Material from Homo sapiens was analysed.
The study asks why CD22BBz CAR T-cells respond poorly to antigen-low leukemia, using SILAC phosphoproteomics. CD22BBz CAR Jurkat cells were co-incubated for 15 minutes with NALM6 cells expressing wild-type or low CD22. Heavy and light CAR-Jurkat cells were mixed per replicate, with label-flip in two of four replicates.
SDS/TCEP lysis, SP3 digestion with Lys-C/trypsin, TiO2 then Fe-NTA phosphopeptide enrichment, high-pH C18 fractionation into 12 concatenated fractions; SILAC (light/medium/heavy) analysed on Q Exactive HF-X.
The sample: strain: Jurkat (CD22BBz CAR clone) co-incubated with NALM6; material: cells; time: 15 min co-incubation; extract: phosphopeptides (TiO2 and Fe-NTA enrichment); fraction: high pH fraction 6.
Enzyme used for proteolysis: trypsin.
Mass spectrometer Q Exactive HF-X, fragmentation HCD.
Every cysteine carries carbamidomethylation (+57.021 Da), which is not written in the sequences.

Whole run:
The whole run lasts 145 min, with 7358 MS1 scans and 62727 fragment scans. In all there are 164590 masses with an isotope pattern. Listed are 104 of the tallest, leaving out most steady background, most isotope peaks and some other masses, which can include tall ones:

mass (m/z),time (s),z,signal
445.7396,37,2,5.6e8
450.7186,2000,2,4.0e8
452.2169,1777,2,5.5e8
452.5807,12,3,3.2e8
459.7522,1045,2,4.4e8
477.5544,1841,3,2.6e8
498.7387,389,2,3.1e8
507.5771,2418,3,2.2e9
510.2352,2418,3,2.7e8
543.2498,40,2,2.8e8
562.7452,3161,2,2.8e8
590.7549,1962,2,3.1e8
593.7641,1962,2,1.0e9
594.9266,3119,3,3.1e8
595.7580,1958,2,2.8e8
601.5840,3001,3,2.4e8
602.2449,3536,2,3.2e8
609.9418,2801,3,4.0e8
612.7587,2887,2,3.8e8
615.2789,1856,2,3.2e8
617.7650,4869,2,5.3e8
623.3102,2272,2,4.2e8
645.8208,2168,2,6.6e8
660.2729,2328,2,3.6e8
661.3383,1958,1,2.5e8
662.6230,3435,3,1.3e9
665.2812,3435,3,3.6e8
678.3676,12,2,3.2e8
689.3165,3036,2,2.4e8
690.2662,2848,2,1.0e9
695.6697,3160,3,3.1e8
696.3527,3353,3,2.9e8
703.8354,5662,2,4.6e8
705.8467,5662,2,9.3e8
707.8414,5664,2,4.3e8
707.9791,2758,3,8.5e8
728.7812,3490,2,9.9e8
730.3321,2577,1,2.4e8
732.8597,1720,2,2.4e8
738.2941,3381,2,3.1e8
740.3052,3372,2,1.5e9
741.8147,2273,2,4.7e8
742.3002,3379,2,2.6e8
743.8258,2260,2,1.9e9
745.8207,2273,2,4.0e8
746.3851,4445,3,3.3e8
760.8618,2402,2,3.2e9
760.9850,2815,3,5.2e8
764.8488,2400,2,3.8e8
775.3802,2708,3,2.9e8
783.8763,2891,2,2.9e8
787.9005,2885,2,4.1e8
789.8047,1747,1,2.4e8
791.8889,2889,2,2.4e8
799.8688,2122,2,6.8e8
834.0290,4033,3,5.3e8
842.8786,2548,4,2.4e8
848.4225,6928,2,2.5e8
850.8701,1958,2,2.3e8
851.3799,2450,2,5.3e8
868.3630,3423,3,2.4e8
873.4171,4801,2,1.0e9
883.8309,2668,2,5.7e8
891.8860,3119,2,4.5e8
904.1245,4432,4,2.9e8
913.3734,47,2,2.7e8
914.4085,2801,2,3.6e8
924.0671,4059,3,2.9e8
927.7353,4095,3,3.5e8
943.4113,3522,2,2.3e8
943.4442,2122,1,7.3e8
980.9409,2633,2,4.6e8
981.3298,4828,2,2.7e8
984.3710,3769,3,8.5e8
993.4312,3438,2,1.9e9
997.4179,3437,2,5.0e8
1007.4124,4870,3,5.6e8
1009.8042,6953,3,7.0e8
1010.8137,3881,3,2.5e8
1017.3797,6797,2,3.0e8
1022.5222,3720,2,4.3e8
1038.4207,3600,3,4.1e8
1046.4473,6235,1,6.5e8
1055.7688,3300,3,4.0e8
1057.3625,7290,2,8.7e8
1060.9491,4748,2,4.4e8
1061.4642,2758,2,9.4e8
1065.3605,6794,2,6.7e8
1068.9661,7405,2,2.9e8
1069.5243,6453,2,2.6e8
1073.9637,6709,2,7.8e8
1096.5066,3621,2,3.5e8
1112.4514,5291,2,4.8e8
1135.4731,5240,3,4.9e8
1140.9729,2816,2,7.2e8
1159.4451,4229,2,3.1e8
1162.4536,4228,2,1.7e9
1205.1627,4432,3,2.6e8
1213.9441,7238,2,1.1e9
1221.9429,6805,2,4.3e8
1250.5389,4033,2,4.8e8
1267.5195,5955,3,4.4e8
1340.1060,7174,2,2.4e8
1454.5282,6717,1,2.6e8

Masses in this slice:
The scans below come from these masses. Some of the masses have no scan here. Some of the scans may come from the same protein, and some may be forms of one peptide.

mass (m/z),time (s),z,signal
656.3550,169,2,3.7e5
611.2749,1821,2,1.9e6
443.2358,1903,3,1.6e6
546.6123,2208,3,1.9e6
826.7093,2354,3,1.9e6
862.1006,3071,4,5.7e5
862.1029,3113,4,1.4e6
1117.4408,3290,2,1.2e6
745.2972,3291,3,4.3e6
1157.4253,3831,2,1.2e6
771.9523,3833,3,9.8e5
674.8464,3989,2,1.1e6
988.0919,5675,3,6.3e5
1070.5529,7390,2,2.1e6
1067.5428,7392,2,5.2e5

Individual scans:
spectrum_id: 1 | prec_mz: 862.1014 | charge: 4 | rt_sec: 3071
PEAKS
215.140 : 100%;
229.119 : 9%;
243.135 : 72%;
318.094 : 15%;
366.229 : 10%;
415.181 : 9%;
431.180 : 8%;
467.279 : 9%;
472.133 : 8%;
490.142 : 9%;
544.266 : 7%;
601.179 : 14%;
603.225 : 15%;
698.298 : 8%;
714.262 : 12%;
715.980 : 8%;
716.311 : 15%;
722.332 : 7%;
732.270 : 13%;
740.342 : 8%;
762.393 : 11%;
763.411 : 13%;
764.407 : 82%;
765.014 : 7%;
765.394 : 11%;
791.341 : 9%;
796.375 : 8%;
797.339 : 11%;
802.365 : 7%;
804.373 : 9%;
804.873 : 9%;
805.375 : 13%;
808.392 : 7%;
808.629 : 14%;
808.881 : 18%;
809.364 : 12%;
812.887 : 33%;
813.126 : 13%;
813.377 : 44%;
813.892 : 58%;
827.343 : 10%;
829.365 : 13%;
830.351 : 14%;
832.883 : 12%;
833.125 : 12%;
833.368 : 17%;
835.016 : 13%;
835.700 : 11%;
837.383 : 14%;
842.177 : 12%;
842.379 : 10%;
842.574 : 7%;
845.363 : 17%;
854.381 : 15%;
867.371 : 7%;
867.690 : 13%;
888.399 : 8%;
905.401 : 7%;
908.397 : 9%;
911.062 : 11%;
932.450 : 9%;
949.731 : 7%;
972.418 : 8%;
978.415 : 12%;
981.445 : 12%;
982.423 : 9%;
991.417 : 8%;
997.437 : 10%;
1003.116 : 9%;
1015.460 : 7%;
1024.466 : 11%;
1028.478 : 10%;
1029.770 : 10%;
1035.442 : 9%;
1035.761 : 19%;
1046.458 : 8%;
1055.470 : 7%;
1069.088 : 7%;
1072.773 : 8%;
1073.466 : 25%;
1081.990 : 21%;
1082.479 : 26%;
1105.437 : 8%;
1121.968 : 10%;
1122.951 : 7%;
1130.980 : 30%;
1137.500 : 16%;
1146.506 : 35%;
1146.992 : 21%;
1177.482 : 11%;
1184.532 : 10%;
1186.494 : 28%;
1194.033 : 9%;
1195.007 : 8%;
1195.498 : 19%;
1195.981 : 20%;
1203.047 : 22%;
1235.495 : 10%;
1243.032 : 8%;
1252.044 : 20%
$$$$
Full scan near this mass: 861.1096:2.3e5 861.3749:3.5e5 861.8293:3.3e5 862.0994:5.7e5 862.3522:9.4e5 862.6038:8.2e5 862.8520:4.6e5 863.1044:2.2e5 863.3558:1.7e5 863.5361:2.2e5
Putative peptide: LEGDSDDLLEDS(ph)DSEEHSR(+6)SDSVT(ph)GHTSQK(+4)
Certainty: possible
Other candidates: LEGDSDDLLEDS(ph)DSEEHSR(+6)SDS(ph)VTGHTSQK(+4) (unlikely); LEGDSDDLLEDSDS(ph)EEHSR(+6)SDSVT(ph)GHTSQK(+4) (unlikely)
The fragments leave the site open.
Ions assigned (best match): {"a2+": 215.140, "b2+": 243.135, "internal DSD": 318.094, "y3+": 366.229, "b4+": 415.181, "internal SDDL": 431.180, "y4+": 467.279, "b7-H2O+": 714.262, "b7+": 732.270, "y13++": 740.342, "y14++": 808.881, "b8-H2O+": 827.343, "y7+": 842.379, "b8+": 845.363, "y22+++": 867.690, "y23+++": 905.401, "y17-H3PO4++": 932.450, "y17-H2O++": 972.418, "y17++": 981.445, "y9+": 1028.478, "y19-H3PO4++": 1073.466, "y20-H3PO4++": 1130.980, "y21-H3PO4++": 1195.498, "y21-H2O++": 1235.495, "y22-H3PO4++": 1252.044}

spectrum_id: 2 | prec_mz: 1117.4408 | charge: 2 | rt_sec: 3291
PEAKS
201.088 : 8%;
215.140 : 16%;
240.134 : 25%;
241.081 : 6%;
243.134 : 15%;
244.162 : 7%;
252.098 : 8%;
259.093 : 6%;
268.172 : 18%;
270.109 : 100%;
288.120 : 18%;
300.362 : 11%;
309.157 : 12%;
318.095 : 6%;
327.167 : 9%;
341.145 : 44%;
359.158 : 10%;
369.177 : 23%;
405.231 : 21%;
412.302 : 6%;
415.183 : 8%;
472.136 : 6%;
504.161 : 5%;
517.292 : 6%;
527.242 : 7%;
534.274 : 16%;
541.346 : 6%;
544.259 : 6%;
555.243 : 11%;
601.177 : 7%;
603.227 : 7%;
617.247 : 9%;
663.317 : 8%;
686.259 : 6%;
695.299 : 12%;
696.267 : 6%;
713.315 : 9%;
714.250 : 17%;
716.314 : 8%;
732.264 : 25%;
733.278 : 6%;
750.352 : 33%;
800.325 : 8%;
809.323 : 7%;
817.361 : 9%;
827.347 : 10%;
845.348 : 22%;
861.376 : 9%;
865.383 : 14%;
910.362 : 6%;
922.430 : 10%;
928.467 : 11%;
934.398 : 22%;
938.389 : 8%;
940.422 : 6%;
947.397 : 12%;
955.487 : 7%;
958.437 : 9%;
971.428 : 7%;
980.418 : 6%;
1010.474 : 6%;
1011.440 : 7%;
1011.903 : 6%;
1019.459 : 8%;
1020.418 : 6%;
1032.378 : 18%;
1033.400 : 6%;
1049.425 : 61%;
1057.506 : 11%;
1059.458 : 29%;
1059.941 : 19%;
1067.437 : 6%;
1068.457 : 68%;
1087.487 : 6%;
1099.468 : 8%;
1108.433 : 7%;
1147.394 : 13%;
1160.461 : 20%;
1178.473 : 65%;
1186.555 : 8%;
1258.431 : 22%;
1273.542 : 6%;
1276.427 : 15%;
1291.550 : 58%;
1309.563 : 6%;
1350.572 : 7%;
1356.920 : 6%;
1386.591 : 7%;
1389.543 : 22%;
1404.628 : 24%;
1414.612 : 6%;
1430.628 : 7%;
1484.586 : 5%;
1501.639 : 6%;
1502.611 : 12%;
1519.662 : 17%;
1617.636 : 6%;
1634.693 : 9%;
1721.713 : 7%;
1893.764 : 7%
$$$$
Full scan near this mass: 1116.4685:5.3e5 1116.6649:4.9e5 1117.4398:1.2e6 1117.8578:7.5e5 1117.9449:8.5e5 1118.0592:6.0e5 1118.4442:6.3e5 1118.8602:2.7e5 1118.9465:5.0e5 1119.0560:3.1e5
Putative peptide: LEGDSDDLLEDS(ph)DSEEHSR(+6)
Certainty: confident
Other candidates: none found
Ions assigned: {"a2+": 215.140, "internal EE-H2O": 241.081, "b2+": 243.134, "internal EE": 259.093, "y2+": 268.172, "internal DSD": 318.095, "y3+": 405.231, "b4+": 415.183, "y4+": 534.274, "b6+": 617.247, "y5+": 663.317, "y11-H2O++": 686.259, "b7-H2O+": 714.250, "b7+": 732.264, "y6+": 750.352, "y13-H2O++": 800.325, "y13++": 809.323, "a8+": 817.361, "b8-H2O+": 827.347, "b8+": 845.348, "y15-H3PO4++": 861.376, "y7+": 865.383, "y15++": 910.362, "y8-H3PO4+": 934.398, "b9-H2O+": 940.422, "y17-H3PO4++": 947.397, "b9+": 958.437, "y18-H3PO4++": 1011.903, "y8+": 1032.378, "y9-H3PO4+": 1049.425, "precursor-H3PO4++": 1068.457, "b10+": 1087.487, "precursor-H2O++": 1108.433, "y9+": 1147.394, "y10-H3PO4+": 1178.473, "y10-H2O+": 1258.431, "y10+": 1276.427, "y11-H3PO4+": 1291.550, "y11+": 1389.543, "y12-H3PO4+": 1404.628, "y12-H2O+": 1484.586, "y12+": 1502.611, "y13-H3PO4+": 1519.662, "y13+": 1617.636, "y14-H3PO4+": 1634.693, "y15-H3PO4+": 1721.713, "y17-H3PO4+": 1893.764}

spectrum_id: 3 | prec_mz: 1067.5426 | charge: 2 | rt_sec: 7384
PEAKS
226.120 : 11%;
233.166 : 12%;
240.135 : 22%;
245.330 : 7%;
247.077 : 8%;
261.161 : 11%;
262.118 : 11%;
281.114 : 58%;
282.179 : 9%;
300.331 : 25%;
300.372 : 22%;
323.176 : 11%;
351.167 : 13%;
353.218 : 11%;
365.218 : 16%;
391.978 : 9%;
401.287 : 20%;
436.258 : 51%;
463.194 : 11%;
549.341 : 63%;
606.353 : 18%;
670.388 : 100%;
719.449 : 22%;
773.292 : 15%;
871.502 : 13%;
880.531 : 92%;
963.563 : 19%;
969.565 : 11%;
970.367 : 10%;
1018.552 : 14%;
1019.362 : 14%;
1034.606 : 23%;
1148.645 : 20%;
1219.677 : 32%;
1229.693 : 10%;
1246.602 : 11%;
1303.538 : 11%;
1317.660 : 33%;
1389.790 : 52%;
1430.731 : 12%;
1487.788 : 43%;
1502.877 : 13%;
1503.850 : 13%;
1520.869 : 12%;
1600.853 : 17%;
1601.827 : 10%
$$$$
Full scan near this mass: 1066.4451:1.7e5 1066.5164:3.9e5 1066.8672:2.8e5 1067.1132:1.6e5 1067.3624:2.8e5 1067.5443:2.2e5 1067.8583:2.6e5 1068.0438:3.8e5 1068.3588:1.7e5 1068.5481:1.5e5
Putative peptide: LT(ph)PAAIGIANAT(ph)PIPGDLLR
Certainty: confident
Other candidates: none found
Ions assigned: {"internal PAA": 240.135, "internal PAAI": 353.218, "b4-H3PO4+": 365.218, "y3+": 401.287, "b5-H3PO4+": 436.258, "b4+": 463.194, "b6-H3PO4+": 549.341, "b7-H3PO4+": 606.353, "y6+": 670.388, "b8-H3PO4+": 719.449, "y18-H3PO4++": 871.502, "y8+": 880.531, "y9-H3PO4+": 963.563, "precursor-H3PO4++": 1018.552, "y10-H3PO4+": 1034.606, "y11-H3PO4+": 1148.645, "y12-H3PO4+": 1219.677, "y11+": 1246.602, "y12+": 1317.660, "y14-H3PO4+": 1389.790, "y13+": 1430.731, "y14+": 1487.788, "y15-H3PO4+": 1502.877, "y15+": 1600.853}

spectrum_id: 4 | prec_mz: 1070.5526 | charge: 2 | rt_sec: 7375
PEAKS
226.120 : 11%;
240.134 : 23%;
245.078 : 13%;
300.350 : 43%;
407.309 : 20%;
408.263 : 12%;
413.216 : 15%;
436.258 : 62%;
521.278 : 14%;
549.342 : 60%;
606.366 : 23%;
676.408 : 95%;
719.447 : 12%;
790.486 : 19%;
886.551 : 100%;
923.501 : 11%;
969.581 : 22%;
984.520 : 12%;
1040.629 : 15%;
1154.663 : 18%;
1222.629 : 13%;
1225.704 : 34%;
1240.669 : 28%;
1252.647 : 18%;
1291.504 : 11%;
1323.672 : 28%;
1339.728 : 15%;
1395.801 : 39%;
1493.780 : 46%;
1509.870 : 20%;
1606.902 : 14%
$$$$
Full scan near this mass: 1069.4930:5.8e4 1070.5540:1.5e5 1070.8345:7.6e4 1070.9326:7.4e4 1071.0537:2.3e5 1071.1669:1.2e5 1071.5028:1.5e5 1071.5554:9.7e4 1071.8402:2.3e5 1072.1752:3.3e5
Against scan 3, the neutral mass is about 6.02 Da heavier. Shifted by that mass: scan 3's y3+ to 407.309, y6+ to 676.408, y8+ to 886.551, y11+ to 1252.647, y12+ to 1323.672.
Putative peptide: LT(ph)PAAIGIANAT(ph)PIPGDLLR(+6)
Certainty: confident
Other candidates: none found
Ions assigned: {"internal PAA": 240.134, "y3+": 407.309, "b5-H3PO4+": 436.258, "b6-H3PO4+": 549.342, "b7-H3PO4+": 606.366, "y6+": 676.408, "b8-H3PO4+": 719.447, "b9-H3PO4+": 790.486, "y8+": 886.551, "y18++": 923.501, "y9-H3PO4+": 969.581, "y10-H3PO4+": 1040.629, "y11-H3PO4+": 1154.663, "y12-H3PO4+": 1225.704, "y11+": 1252.647, "y12+": 1323.672, "y14-H3PO4+": 1395.801, "y14+": 1493.780}

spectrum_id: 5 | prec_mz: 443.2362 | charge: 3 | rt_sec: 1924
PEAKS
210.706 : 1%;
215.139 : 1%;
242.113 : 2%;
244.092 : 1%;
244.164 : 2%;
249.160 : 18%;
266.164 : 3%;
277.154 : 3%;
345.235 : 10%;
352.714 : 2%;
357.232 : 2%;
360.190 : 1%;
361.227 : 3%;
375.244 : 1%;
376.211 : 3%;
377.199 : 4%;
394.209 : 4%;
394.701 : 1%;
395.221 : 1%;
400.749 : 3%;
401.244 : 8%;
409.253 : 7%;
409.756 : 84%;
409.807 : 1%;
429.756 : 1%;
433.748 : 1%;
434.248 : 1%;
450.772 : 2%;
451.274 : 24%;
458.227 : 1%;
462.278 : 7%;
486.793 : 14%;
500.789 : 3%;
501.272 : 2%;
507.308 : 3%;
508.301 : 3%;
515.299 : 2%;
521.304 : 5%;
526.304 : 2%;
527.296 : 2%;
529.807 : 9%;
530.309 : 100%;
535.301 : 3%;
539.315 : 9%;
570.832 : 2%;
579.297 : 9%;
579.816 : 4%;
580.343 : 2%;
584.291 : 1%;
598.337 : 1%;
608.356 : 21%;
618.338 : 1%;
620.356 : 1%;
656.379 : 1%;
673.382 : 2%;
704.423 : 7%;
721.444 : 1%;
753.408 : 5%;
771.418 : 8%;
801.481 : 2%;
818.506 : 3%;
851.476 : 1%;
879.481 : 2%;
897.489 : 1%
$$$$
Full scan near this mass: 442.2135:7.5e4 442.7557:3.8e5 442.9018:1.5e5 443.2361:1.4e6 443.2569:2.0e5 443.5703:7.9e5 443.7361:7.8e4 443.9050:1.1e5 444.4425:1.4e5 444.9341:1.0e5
Putative peptide: AVSAT(ph)PPR(+6)PPSR(+6)
Certainty: confident
Other candidates: none found
Ions assigned: {"y6-NH3++": 352.714, "internal PPR(+6)": 357.232, "y6++": 361.227, "y7-H2O++": 400.749, "y7-NH3++": 401.244, "y7++": 409.756, "y8-H3PO4++": 451.274, "y4+": 462.278, "y9-H3PO4++": 486.793, "y10-H3PO4++": 530.309, "y10++": 579.297, "y6-NH3+": 704.423, "y6+": 721.444, "y7-NH3+": 801.481, "y7+": 818.506}

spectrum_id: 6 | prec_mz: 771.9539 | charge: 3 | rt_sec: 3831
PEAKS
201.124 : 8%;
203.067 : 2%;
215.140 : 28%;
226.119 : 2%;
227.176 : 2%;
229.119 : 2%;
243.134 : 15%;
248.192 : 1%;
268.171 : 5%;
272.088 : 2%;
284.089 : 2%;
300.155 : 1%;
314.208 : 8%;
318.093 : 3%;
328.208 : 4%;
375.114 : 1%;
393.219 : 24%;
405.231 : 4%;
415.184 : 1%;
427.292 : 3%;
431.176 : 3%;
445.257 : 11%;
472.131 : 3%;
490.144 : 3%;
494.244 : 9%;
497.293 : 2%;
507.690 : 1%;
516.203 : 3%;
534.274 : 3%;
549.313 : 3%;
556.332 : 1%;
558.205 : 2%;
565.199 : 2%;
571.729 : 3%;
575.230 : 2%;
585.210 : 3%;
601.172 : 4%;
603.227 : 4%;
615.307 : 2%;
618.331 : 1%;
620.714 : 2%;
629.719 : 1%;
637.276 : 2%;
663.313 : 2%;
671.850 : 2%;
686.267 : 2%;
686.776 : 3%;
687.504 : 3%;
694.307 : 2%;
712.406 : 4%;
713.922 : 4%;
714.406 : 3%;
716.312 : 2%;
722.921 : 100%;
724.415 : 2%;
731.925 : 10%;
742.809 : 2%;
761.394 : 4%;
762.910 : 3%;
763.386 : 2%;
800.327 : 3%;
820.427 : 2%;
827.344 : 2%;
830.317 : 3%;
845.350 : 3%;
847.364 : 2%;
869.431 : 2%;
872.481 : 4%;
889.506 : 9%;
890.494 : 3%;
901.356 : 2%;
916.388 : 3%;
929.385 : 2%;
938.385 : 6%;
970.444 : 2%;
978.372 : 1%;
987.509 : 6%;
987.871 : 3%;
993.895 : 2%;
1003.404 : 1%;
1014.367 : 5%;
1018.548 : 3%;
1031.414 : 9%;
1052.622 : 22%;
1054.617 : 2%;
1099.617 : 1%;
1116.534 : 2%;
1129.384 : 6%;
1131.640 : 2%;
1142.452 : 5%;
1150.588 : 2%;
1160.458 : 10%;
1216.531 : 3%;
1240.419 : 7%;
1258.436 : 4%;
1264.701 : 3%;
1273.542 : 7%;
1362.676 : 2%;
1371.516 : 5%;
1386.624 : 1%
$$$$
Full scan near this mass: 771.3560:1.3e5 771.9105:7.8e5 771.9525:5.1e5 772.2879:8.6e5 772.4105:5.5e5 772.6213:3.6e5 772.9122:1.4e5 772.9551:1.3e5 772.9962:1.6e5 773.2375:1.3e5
Compared with scan 2, this peptide measures about 79.97 Da heavier. Recurring here: scan 2's b2+, b4+, b8+, y2+, y3+, y4+ and y5+. Moved by the same mass: scan 2's y6+ to 830.317.
Putative peptide: LEGDSDDLLEDS(ph)DS(ph)EEHSR(+6)
Certainty: confident
Other candidates: none found
Ions assigned: {"a2+": 215.140, "b2+": 243.134, "y2+": 268.171, "b3+": 300.155, "internal DSD": 318.093, "internal GDSD": 375.114, "y3+": 405.231, "b4+": 415.184, "internal SDDL": 431.176, "y8-H3PO4++": 507.690, "y4+": 534.274, "y9-H3PO4++": 565.199, "y10-H3PO4++": 629.719, "y5+": 663.313, "y11-H3PO4++": 686.267, "y12-H3PO4++": 742.809, "y13-H3PO4++": 800.327, "b8-H2O+": 827.344, "y6+": 830.317, "b8+": 845.350, "y7-H3PO4+": 847.364, "y15-H3PO4++": 901.356, "y8-H3PO4+": 1014.367, "y9-H3PO4+": 1129.384, "y10-H3PO4+": 1258.436, "y11-H3PO4+": 1371.516}

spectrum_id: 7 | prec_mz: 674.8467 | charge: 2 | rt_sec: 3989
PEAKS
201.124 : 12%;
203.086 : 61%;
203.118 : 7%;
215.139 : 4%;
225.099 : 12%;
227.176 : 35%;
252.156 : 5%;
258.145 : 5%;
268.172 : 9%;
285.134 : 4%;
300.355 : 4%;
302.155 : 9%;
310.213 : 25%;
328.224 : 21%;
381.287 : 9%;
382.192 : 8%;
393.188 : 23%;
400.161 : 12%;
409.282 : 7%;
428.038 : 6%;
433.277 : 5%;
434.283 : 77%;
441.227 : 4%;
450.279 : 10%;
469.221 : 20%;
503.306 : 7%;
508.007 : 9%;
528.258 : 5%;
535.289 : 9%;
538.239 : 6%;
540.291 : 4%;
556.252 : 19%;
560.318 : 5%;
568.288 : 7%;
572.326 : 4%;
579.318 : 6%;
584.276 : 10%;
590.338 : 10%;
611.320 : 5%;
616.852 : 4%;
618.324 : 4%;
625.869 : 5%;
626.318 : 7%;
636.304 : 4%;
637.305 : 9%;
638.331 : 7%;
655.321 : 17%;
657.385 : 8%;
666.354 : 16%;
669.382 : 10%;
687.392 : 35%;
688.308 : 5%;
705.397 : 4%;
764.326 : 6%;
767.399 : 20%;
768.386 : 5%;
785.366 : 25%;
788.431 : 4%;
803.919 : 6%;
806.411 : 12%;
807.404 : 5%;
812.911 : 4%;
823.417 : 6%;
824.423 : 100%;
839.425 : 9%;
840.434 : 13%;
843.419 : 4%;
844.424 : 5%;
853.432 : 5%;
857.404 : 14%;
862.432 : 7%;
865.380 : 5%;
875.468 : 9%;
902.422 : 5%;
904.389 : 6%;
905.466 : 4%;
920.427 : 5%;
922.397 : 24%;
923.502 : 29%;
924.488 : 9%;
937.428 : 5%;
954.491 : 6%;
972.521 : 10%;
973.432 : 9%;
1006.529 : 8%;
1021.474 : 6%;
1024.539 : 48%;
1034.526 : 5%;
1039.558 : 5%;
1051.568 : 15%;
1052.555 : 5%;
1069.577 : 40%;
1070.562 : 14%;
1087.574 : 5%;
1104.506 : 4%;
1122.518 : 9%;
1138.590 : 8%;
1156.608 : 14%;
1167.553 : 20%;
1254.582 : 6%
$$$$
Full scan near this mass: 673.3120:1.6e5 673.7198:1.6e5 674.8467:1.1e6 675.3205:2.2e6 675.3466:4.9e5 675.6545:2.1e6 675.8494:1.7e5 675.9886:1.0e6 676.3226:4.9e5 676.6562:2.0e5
Putative peptide: LLTVGTSEIS(ph)SR(+6)
Certainty: likely
Other candidates: LLTVGTSEISS(ph)R(+6) (unlikely)
The fragments leave the site open.
Ions assigned (best match): {"b2+": 227.176, "internal TVG": 258.145, "y2+": 268.172, "b3-H2O+": 310.213, "b3+": 328.224, "b4-H2O+": 409.282, "y4-H3PO4+": 450.279, "y5-H3PO4+": 579.318, "y6-H3PO4+": 666.354, "y6+": 764.326, "y7-H3PO4+": 767.399, "y8-H3PO4+": 824.423, "y7+": 865.380, "y8-H2O+": 904.389, "y8+": 922.397, "y9+": 1021.474, "y10-H3PO4+": 1024.539, "y10-H2O+": 1104.506, "y10+": 1122.518}

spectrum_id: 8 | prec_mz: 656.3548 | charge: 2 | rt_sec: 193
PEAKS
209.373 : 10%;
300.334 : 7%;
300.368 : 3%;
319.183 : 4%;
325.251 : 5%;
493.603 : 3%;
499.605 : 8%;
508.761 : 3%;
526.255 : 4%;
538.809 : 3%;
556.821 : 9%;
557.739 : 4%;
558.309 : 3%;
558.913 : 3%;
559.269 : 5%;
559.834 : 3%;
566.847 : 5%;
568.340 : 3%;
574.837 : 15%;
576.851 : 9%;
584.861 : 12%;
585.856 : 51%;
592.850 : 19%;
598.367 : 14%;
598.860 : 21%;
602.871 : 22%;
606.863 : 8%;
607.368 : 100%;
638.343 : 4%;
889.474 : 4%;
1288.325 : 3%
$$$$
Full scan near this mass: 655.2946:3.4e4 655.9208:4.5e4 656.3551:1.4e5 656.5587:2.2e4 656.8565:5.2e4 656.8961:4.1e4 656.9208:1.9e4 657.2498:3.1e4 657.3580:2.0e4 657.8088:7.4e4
Putative peptide: unidentified

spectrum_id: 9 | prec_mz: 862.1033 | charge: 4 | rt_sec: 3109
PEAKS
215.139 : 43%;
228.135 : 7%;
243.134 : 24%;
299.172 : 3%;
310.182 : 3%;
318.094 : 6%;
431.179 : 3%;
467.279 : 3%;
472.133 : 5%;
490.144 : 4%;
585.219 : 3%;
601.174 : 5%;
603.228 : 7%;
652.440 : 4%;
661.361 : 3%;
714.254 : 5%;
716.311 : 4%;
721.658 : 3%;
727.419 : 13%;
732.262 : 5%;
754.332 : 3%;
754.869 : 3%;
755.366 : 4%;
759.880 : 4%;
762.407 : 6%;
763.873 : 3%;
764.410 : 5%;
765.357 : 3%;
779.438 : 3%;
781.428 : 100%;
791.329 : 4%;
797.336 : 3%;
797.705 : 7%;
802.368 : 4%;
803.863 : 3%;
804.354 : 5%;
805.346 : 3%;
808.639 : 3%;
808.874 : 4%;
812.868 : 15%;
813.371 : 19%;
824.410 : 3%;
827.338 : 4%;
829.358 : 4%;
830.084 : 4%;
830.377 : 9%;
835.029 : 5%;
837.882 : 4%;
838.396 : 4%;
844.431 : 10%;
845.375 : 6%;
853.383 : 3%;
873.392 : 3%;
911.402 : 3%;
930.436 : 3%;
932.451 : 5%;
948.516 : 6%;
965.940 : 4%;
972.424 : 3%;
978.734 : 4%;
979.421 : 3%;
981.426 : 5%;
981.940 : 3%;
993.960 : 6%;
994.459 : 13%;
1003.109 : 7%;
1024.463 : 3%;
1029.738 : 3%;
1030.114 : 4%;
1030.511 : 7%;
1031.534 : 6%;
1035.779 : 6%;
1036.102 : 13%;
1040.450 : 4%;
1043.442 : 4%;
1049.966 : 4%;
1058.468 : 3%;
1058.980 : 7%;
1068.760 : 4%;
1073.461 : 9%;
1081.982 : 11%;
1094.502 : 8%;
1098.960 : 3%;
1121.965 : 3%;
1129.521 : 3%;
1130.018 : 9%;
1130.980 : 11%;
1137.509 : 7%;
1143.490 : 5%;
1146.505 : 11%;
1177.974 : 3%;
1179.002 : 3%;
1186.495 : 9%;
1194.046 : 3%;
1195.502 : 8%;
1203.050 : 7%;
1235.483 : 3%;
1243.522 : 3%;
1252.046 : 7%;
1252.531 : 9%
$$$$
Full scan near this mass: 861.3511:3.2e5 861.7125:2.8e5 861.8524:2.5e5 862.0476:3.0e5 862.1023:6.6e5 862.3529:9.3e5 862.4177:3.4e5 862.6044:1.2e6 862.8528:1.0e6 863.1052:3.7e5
Putative peptide: LEGDSDDLLEDS(ph)DSEEHS(ph)R(+6)SDSVTGHTSQK(+4)
Certainty: unlikely
Other candidates: LEGDSDDLLEDS(ph)DSEEHSR(+6)S(ph)DSVTGHTSQK(+4) (unlikely); LEGDSDDLLEDS(ph)DSEEHSR(+6)SDS(ph)VTGHTSQK(+4) (unlikely); LEGDSDDLLEDSDS(ph)EEHS(ph)R(+6)SDSVTGHTSQK(+4) (unlikely)
The fragments leave the site open.
Ions assigned (best match): {"a2+": 215.139, "b2+": 243.134, "internal DSD": 318.094, "internal SDDL": 431.179, "y4+": 467.279, "y6+": 661.361, "b7-H2O+": 714.254, "b7+": 732.262, "y14-H3PO4++": 759.880, "y7+": 762.407, "y14++": 808.874, "y15-H3PO4++": 824.410, "b8-H2O+": 827.338, "y8-NH3+": 844.431, "y15++": 873.392, "y17-H3PO4++": 932.451, "y9+": 948.516, "y17-H2O++": 972.424, "y17++": 981.426, "y19-H3PO4++": 1073.461, "y20-H3PO4++": 1130.980, "y21-H3PO4++": 1195.502, "y21-H2O++": 1235.483, "y22-H3PO4++": 1252.046}

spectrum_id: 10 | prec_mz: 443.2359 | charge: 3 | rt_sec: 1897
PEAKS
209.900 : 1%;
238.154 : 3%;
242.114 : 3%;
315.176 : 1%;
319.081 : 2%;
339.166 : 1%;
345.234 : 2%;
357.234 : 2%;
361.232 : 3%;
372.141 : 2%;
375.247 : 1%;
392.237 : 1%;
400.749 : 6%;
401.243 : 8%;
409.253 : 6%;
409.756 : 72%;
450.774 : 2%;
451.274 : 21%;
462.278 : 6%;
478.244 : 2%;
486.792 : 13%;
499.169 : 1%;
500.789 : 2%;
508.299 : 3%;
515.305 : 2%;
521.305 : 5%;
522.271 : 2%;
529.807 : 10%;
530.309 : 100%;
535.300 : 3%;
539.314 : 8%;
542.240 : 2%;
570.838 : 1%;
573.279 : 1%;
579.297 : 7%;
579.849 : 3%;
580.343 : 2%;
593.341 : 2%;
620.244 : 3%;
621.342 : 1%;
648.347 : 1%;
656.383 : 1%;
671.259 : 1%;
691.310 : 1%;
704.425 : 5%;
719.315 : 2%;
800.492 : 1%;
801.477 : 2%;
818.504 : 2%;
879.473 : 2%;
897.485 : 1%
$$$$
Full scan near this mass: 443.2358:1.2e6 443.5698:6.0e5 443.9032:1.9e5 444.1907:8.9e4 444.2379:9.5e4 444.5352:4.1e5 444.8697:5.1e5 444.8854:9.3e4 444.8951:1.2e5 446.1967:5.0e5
The same precursor as scan 5 and at about the same time. Recurring here: that scan's y4+, y6++, y7+, y7++ and y10++.
Putative peptide: AVSAT(ph)PPR(+6)PPSR(+6)
Certainty: confident
Other candidates: none found
Ions assigned: {"internal PPR(+6)": 357.234, "y6++": 361.232, "y7-H2O++": 400.749, "y7-NH3++": 401.243, "y7++": 409.756, "y8-H3PO4++": 451.274, "y4+": 462.278, "y9-H3PO4++": 486.792, "y10-H3PO4++": 530.309, "y10++": 579.297, "y11-H3PO4++": 579.849, "y6-NH3+": 704.425, "y7-H2O+": 800.492, "y7-NH3+": 801.477, "y7+": 818.504}

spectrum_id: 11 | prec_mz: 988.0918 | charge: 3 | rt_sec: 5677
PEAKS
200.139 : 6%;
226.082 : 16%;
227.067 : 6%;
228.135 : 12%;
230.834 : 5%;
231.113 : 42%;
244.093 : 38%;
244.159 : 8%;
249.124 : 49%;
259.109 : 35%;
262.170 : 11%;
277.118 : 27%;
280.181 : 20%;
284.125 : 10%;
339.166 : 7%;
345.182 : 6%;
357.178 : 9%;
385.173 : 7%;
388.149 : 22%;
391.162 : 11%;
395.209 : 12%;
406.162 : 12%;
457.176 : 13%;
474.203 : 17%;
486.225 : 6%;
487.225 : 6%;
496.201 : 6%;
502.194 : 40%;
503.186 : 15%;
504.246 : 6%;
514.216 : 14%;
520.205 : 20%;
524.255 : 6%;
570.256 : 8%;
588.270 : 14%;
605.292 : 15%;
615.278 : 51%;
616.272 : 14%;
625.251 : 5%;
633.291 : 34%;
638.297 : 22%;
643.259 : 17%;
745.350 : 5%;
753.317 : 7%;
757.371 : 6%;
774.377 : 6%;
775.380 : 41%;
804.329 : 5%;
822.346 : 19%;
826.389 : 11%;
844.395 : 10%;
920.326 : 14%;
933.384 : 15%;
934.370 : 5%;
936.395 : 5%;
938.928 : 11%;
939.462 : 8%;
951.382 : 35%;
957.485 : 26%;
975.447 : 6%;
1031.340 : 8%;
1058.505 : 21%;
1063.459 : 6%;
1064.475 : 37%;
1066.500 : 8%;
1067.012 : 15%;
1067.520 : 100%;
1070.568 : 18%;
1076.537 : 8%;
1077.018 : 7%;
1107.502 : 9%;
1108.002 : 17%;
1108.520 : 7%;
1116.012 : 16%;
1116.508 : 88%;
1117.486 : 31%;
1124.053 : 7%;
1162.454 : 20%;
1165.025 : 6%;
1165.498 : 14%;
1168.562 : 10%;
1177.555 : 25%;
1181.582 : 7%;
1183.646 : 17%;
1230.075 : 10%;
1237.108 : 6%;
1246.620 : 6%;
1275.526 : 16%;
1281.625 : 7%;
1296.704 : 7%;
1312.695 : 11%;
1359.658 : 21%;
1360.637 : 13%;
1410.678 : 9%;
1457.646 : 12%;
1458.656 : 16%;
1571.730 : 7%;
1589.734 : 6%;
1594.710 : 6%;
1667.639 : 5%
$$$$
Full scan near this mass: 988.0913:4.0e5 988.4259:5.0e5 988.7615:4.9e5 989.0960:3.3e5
Putative peptide: EFENLPGETEEK(+4)S(ph)ILLES(ph)DNEDEK(+4)
Certainty: probable
Other candidates: none found
Ions assigned: {"internal NL-CO": 200.139, "internal EN-H2O": 226.082, "internal NL": 228.135, "internal EN": 244.093, "a2+": 249.124, "b2-H2O+": 259.109, "y2-H2O+": 262.170, "b2+": 277.118, "y2+": 280.181, "internal PGE": 284.125, "internal ENL-H2O": 339.166, "internal ENL": 357.178, "internal PGET": 385.173, "b3-H2O+": 388.149, "internal FEN": 391.162, "y3+": 395.209, "b3+": 406.162, "b4-H2O+": 502.194, "b4-NH3+": 503.186, "internal FENL": 504.246, "internal PGETE": 514.216, "b4+": 520.205, "y4+": 524.255, "a5+": 605.292, "b5-H2O+": 615.278, "b5-NH3+": 616.272, "b5+": 633.291, "y5+": 638.297, "internal PGETEE": 643.259, "y6+": 753.317, "y7-H3PO4+": 822.346, "y7+": 920.326, "y8-H3PO4+": 951.382, "y8-H2O+": 1031.340, "y9-H3PO4+": 1064.475, "y19-H3PO4++": 1116.508, "y9+": 1162.454, "y19++": 1165.498, "y10-H3PO4+": 1177.555, "y21-H3PO4++": 1230.075, "b11+": 1275.526, "y12-H3PO4+": 1457.646, "y12-H3PO4+ iso1": 1458.656}

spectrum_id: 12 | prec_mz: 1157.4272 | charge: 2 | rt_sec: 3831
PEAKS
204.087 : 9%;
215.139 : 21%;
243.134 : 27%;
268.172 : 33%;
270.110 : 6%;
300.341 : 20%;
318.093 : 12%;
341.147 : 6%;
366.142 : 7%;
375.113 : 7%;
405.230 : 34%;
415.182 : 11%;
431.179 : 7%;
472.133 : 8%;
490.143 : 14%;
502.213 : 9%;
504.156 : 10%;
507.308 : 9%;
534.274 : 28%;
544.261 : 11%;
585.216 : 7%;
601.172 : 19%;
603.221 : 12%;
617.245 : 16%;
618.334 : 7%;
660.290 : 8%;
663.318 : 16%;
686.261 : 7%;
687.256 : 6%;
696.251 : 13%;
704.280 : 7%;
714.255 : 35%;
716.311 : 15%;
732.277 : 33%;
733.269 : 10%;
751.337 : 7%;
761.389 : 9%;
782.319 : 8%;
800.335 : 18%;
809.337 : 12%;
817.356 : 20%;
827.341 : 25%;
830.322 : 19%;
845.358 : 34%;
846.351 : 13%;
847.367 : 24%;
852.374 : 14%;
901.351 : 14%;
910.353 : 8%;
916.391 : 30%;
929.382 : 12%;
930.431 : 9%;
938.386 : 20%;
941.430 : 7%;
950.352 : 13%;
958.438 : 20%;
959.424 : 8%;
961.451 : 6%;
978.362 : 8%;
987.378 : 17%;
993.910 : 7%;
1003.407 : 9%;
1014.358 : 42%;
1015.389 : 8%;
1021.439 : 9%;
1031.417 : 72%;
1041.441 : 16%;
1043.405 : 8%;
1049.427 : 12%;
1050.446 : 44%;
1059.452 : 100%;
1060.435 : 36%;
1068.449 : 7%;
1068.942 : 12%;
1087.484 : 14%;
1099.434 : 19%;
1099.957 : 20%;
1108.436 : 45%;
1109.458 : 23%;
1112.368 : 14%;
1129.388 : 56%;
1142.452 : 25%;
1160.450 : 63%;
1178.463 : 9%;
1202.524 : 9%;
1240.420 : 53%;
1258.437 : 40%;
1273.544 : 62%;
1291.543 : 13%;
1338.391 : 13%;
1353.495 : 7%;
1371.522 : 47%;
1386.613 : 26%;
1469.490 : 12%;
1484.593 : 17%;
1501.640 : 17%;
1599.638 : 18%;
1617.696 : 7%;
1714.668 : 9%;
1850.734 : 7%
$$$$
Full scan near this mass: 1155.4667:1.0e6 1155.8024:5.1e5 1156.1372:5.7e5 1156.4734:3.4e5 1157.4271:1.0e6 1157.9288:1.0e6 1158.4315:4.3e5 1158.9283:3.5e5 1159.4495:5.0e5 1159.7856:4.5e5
Same neutral mass as scan 6, at another charge and at about the same time. The peaks in common include that scan's b2+, b4+, b8+, y2+, y3+, y4+, y5+ and y6+.
Putative peptide: LEGDSDDLLEDS(ph)DS(ph)EEHSR(+6)
Certainty: confident
Other candidates: none found
Ions assigned: {"a2+": 215.139, "b2+": 243.134, "y2+": 268.172, "internal DSD": 318.093, "internal GDSD": 375.113, "y3+": 405.230, "b4+": 415.182, "internal SDDL": 431.179, "b5+": 502.213, "y4+": 534.274, "b6+": 617.245, "y5+": 663.318, "y11-H3PO4++": 686.261, "a7+": 704.280, "b7-H2O+": 714.255, "b7+": 732.277, "a8+": 817.356, "b8-H2O+": 827.341, "y6+": 830.322, "b8+": 845.358, "y7-H3PO4+": 847.367, "y15-H3PO4++": 901.351, "y15++": 950.352, "b9+": 958.438, "y17-H3PO4++": 987.378, "y8-H3PO4+": 1014.358, "b10+": 1087.484, "precursor-H3PO4++": 1108.436, "y9-H3PO4+": 1129.388, "b11+": 1202.524, "y10-H3PO4+": 1258.437, "y10-H2O+": 1338.391, "y11-H3PO4+": 1371.522, "y11+": 1469.490, "y12-H3PO4+": 1484.593, "y13-H3PO4+": 1599.638, "y14-H3PO4+": 1714.668}

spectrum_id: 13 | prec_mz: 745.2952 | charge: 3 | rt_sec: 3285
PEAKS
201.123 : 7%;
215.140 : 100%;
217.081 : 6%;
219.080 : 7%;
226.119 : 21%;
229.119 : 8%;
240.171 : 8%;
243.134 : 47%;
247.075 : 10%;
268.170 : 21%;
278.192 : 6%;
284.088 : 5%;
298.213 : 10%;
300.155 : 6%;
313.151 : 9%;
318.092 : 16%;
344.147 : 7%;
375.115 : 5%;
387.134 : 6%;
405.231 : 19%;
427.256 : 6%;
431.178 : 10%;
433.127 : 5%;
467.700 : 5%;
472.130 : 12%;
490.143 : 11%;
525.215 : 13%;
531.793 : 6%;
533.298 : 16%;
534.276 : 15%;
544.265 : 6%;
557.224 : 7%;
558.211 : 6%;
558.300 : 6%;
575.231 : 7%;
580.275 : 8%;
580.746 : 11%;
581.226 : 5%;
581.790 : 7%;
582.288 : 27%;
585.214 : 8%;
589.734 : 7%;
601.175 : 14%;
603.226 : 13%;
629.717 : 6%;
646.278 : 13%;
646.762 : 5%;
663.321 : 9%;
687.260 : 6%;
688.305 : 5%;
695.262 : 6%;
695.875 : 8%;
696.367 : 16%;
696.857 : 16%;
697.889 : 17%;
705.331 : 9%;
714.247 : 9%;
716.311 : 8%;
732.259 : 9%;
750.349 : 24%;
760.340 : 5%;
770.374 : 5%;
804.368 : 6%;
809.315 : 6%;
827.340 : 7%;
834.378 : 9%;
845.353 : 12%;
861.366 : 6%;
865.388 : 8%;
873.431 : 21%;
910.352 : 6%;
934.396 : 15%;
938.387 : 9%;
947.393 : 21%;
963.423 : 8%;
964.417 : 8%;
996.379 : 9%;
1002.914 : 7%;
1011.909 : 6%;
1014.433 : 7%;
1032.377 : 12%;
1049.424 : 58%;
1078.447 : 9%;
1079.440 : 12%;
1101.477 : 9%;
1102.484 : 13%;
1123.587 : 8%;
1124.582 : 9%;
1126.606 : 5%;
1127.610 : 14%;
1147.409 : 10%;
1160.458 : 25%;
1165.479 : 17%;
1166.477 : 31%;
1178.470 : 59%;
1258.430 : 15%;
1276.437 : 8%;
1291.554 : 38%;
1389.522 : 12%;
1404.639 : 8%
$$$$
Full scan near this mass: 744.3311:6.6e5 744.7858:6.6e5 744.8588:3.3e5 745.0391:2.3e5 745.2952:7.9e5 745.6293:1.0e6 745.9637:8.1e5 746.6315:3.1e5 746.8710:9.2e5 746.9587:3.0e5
Same neutral mass as scan 2, in a different charge state and at about the same time. Shared peaks include that scan's y6+, y7+, y8+, y9+, y10+, y11+, y13++ and y15++.
Putative peptide: LEGDSDDLLEDS(ph)DSEEHSR(+6)
Certainty: confident
Other candidates: none found
Ions assigned: {"internal DL-CO": 201.123, "a2+": 215.140, "internal SE": 217.081, "internal DL": 229.119, "b2+": 243.134, "y2+": 268.170, "b3+": 300.155, "internal DSD": 318.092, "internal DDL": 344.147, "internal GDSD": 375.115, "y3+": 405.231, "internal SDDL": 431.178, "y8-H3PO4++": 467.700, "y9-H3PO4++": 525.215, "y4+": 534.276, "y10-H3PO4++": 589.734, "y10-H2O++": 629.717, "y5-NH3+": 646.278, "y5+": 663.321, "y11++": 695.262, "b7-H2O+": 714.247, "b7+": 732.259, "y6+": 750.349, "y13-H3PO4++": 760.340, "y13++": 809.315, "b8-H2O+": 827.340, "b8+": 845.353, "y15-H3PO4++": 861.366, "y7+": 865.388, "y15++": 910.352, "y8-H3PO4+": 934.396, "y17-H3PO4++": 947.393, "y17++": 996.379, "y18-H3PO4++": 1011.909, "y8+": 1032.377, "y9-H3PO4+": 1049.424, "y9+": 1147.409, "y10-H3PO4+": 1178.470, "y10-H2O+": 1258.430, "y10+": 1276.437, "y11-H3PO4+": 1291.554, "y11+": 1389.522, "y12-H3PO4+": 1404.639}

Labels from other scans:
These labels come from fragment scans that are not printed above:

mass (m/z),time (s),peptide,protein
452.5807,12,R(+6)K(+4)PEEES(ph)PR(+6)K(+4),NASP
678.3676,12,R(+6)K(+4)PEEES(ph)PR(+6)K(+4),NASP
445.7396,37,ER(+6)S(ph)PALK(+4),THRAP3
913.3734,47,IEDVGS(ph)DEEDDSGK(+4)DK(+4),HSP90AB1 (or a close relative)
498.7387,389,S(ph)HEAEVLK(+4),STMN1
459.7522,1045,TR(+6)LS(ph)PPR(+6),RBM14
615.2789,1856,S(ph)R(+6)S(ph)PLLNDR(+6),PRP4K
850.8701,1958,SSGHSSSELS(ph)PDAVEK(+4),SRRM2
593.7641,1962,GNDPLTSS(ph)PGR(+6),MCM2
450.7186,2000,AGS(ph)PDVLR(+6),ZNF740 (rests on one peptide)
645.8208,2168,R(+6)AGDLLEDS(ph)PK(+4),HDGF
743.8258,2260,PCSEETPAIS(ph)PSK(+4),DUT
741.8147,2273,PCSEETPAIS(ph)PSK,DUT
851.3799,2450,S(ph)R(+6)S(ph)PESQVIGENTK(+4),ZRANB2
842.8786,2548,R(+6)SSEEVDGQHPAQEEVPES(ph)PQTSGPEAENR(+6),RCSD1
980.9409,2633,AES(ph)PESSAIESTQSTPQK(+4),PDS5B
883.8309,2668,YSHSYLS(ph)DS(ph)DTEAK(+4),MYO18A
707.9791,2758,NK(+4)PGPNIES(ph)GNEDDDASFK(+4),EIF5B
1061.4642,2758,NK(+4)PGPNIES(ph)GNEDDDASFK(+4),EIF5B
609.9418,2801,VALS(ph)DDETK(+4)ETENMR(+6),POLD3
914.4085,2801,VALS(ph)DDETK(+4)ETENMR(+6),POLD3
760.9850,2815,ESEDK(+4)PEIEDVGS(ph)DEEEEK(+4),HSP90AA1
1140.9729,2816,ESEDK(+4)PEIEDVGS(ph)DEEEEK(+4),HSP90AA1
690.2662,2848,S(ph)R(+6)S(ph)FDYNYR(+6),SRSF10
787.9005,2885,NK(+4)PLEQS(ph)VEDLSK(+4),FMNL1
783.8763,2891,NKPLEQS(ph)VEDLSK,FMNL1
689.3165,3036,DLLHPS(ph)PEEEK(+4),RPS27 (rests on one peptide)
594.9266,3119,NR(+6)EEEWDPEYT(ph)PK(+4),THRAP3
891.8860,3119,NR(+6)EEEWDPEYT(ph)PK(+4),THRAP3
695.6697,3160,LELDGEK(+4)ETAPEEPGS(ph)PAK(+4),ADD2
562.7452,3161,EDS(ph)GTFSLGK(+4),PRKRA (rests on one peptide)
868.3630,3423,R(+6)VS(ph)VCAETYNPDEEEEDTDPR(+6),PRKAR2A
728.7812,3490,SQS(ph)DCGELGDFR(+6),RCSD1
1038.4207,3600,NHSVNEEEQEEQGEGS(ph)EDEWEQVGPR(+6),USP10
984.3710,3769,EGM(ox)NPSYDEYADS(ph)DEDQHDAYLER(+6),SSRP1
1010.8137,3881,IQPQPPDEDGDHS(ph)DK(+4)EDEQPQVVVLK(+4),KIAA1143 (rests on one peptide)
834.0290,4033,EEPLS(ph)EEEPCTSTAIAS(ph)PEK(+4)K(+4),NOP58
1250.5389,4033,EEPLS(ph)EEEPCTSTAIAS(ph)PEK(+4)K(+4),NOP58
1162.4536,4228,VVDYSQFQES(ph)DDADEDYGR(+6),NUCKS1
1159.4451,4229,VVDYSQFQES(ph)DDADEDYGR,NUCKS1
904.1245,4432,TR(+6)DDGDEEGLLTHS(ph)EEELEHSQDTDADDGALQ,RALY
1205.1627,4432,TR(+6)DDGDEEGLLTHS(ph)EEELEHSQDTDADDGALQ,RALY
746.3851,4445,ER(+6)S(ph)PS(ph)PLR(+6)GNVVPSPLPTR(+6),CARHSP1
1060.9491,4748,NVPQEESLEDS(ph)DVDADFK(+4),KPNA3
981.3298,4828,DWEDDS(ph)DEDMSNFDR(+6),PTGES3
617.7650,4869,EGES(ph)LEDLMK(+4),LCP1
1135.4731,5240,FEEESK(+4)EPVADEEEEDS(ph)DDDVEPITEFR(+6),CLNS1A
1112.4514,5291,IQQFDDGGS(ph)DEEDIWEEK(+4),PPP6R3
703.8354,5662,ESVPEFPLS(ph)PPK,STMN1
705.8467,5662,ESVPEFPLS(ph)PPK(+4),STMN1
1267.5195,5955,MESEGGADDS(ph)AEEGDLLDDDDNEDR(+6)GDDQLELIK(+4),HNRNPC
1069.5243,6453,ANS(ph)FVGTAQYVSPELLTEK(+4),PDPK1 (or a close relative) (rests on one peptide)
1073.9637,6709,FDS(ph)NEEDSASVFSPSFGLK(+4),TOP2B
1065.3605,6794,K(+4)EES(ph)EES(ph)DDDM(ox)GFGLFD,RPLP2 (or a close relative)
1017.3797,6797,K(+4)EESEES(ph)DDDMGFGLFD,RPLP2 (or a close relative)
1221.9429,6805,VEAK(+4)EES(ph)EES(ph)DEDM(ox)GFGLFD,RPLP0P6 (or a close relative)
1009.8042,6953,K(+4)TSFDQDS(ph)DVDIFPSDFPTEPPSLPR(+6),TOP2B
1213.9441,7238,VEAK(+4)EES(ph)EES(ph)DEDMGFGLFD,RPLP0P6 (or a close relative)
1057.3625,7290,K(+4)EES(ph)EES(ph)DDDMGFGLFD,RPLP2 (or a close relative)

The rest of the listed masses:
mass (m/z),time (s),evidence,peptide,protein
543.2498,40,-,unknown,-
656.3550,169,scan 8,unknown,-
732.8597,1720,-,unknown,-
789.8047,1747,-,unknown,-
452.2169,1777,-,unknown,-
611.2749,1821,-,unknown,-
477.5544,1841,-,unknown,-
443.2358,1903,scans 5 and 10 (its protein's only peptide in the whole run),AVSAT(ph)PPR(+6)PPSR(+6),BIRC6 (rests on one peptide)
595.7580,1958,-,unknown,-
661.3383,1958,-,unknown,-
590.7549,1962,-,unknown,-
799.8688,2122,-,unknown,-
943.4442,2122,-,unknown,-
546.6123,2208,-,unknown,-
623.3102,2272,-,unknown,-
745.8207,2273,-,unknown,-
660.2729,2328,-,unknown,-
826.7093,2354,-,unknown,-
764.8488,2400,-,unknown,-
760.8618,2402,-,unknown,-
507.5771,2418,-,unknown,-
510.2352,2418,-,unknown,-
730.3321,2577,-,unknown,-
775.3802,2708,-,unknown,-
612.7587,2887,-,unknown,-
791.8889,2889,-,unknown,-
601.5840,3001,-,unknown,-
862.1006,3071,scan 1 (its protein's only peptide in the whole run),LEGDSDDLLEDS(ph)DSEEHSR(+6)SDSVT(ph)GHTSQK(+4) (uncertain),"BIRC6, if the peptide is right (rests on one peptide)"
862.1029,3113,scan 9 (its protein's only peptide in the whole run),LEGDSDDLLEDS(ph)DSEEHS(ph)R(+6)SDSVTGHTSQK(+4) (only a guess),"BIRC6, if the peptide is right (rests on one peptide)"
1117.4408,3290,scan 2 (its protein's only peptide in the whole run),LEGDSDDLLEDS(ph)DSEEHSR(+6),BIRC6 (rests on one peptide)
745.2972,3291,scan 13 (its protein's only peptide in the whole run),LEGDSDDLLEDS(ph)DSEEHSR(+6),BIRC6 (rests on one peptide)
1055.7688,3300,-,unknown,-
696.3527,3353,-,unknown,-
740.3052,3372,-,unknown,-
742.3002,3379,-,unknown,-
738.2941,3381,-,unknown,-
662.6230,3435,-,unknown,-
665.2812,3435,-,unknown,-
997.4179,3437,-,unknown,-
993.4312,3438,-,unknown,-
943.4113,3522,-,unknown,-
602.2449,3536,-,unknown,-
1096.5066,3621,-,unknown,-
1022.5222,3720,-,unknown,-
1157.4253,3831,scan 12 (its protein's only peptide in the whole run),LEGDSDDLLEDS(ph)DS(ph)EEHSR(+6),BIRC6 (rests on one peptide)
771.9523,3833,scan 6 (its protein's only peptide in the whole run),LEGDSDDLLEDS(ph)DS(ph)EEHSR(+6),BIRC6 (rests on one peptide)
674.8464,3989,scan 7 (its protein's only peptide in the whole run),LLTVGTSEIS(ph)SR(+6) (site uncertain),TTBK2 (rests on one peptide)
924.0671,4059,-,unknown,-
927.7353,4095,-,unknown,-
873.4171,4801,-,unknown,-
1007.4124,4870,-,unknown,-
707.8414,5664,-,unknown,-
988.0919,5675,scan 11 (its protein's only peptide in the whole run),EFENLPGETEEK(+4)S(ph)ILLES(ph)DNEDEK(+4),TTBK2 (rests on one peptide)
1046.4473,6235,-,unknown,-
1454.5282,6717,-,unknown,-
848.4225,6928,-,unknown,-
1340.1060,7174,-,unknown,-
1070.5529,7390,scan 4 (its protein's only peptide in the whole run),LT(ph)PAAIGIANAT(ph)PIPGDLLR(+6),TTBK2 (rests on one peptide)
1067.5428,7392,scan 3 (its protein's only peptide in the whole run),LT(ph)PAAIGIANAT(ph)PIPGDLLR,TTBK2 (rests on one peptide)
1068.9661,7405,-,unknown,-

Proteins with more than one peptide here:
- Scans 2, 5, 6, 10, 12 and 13: 2 peptides of Dual E2 ubiquitin-conjugating enzyme/E3 ubiquitin-protein ligase BIRC6 (BIRC6, Q9NR09). These scans cover residues 469-487 and 3927-3938 of its 4857 residues. Scans 1 and 9 may belong here too.
- Scans 3, 4, 7 and 11: 3 peptides of Tau-tubulin kinase 2 (TTBK2, Q6IQ55). These scans cover residues 321-340, 769-792 and 846-857 of its 1244 residues.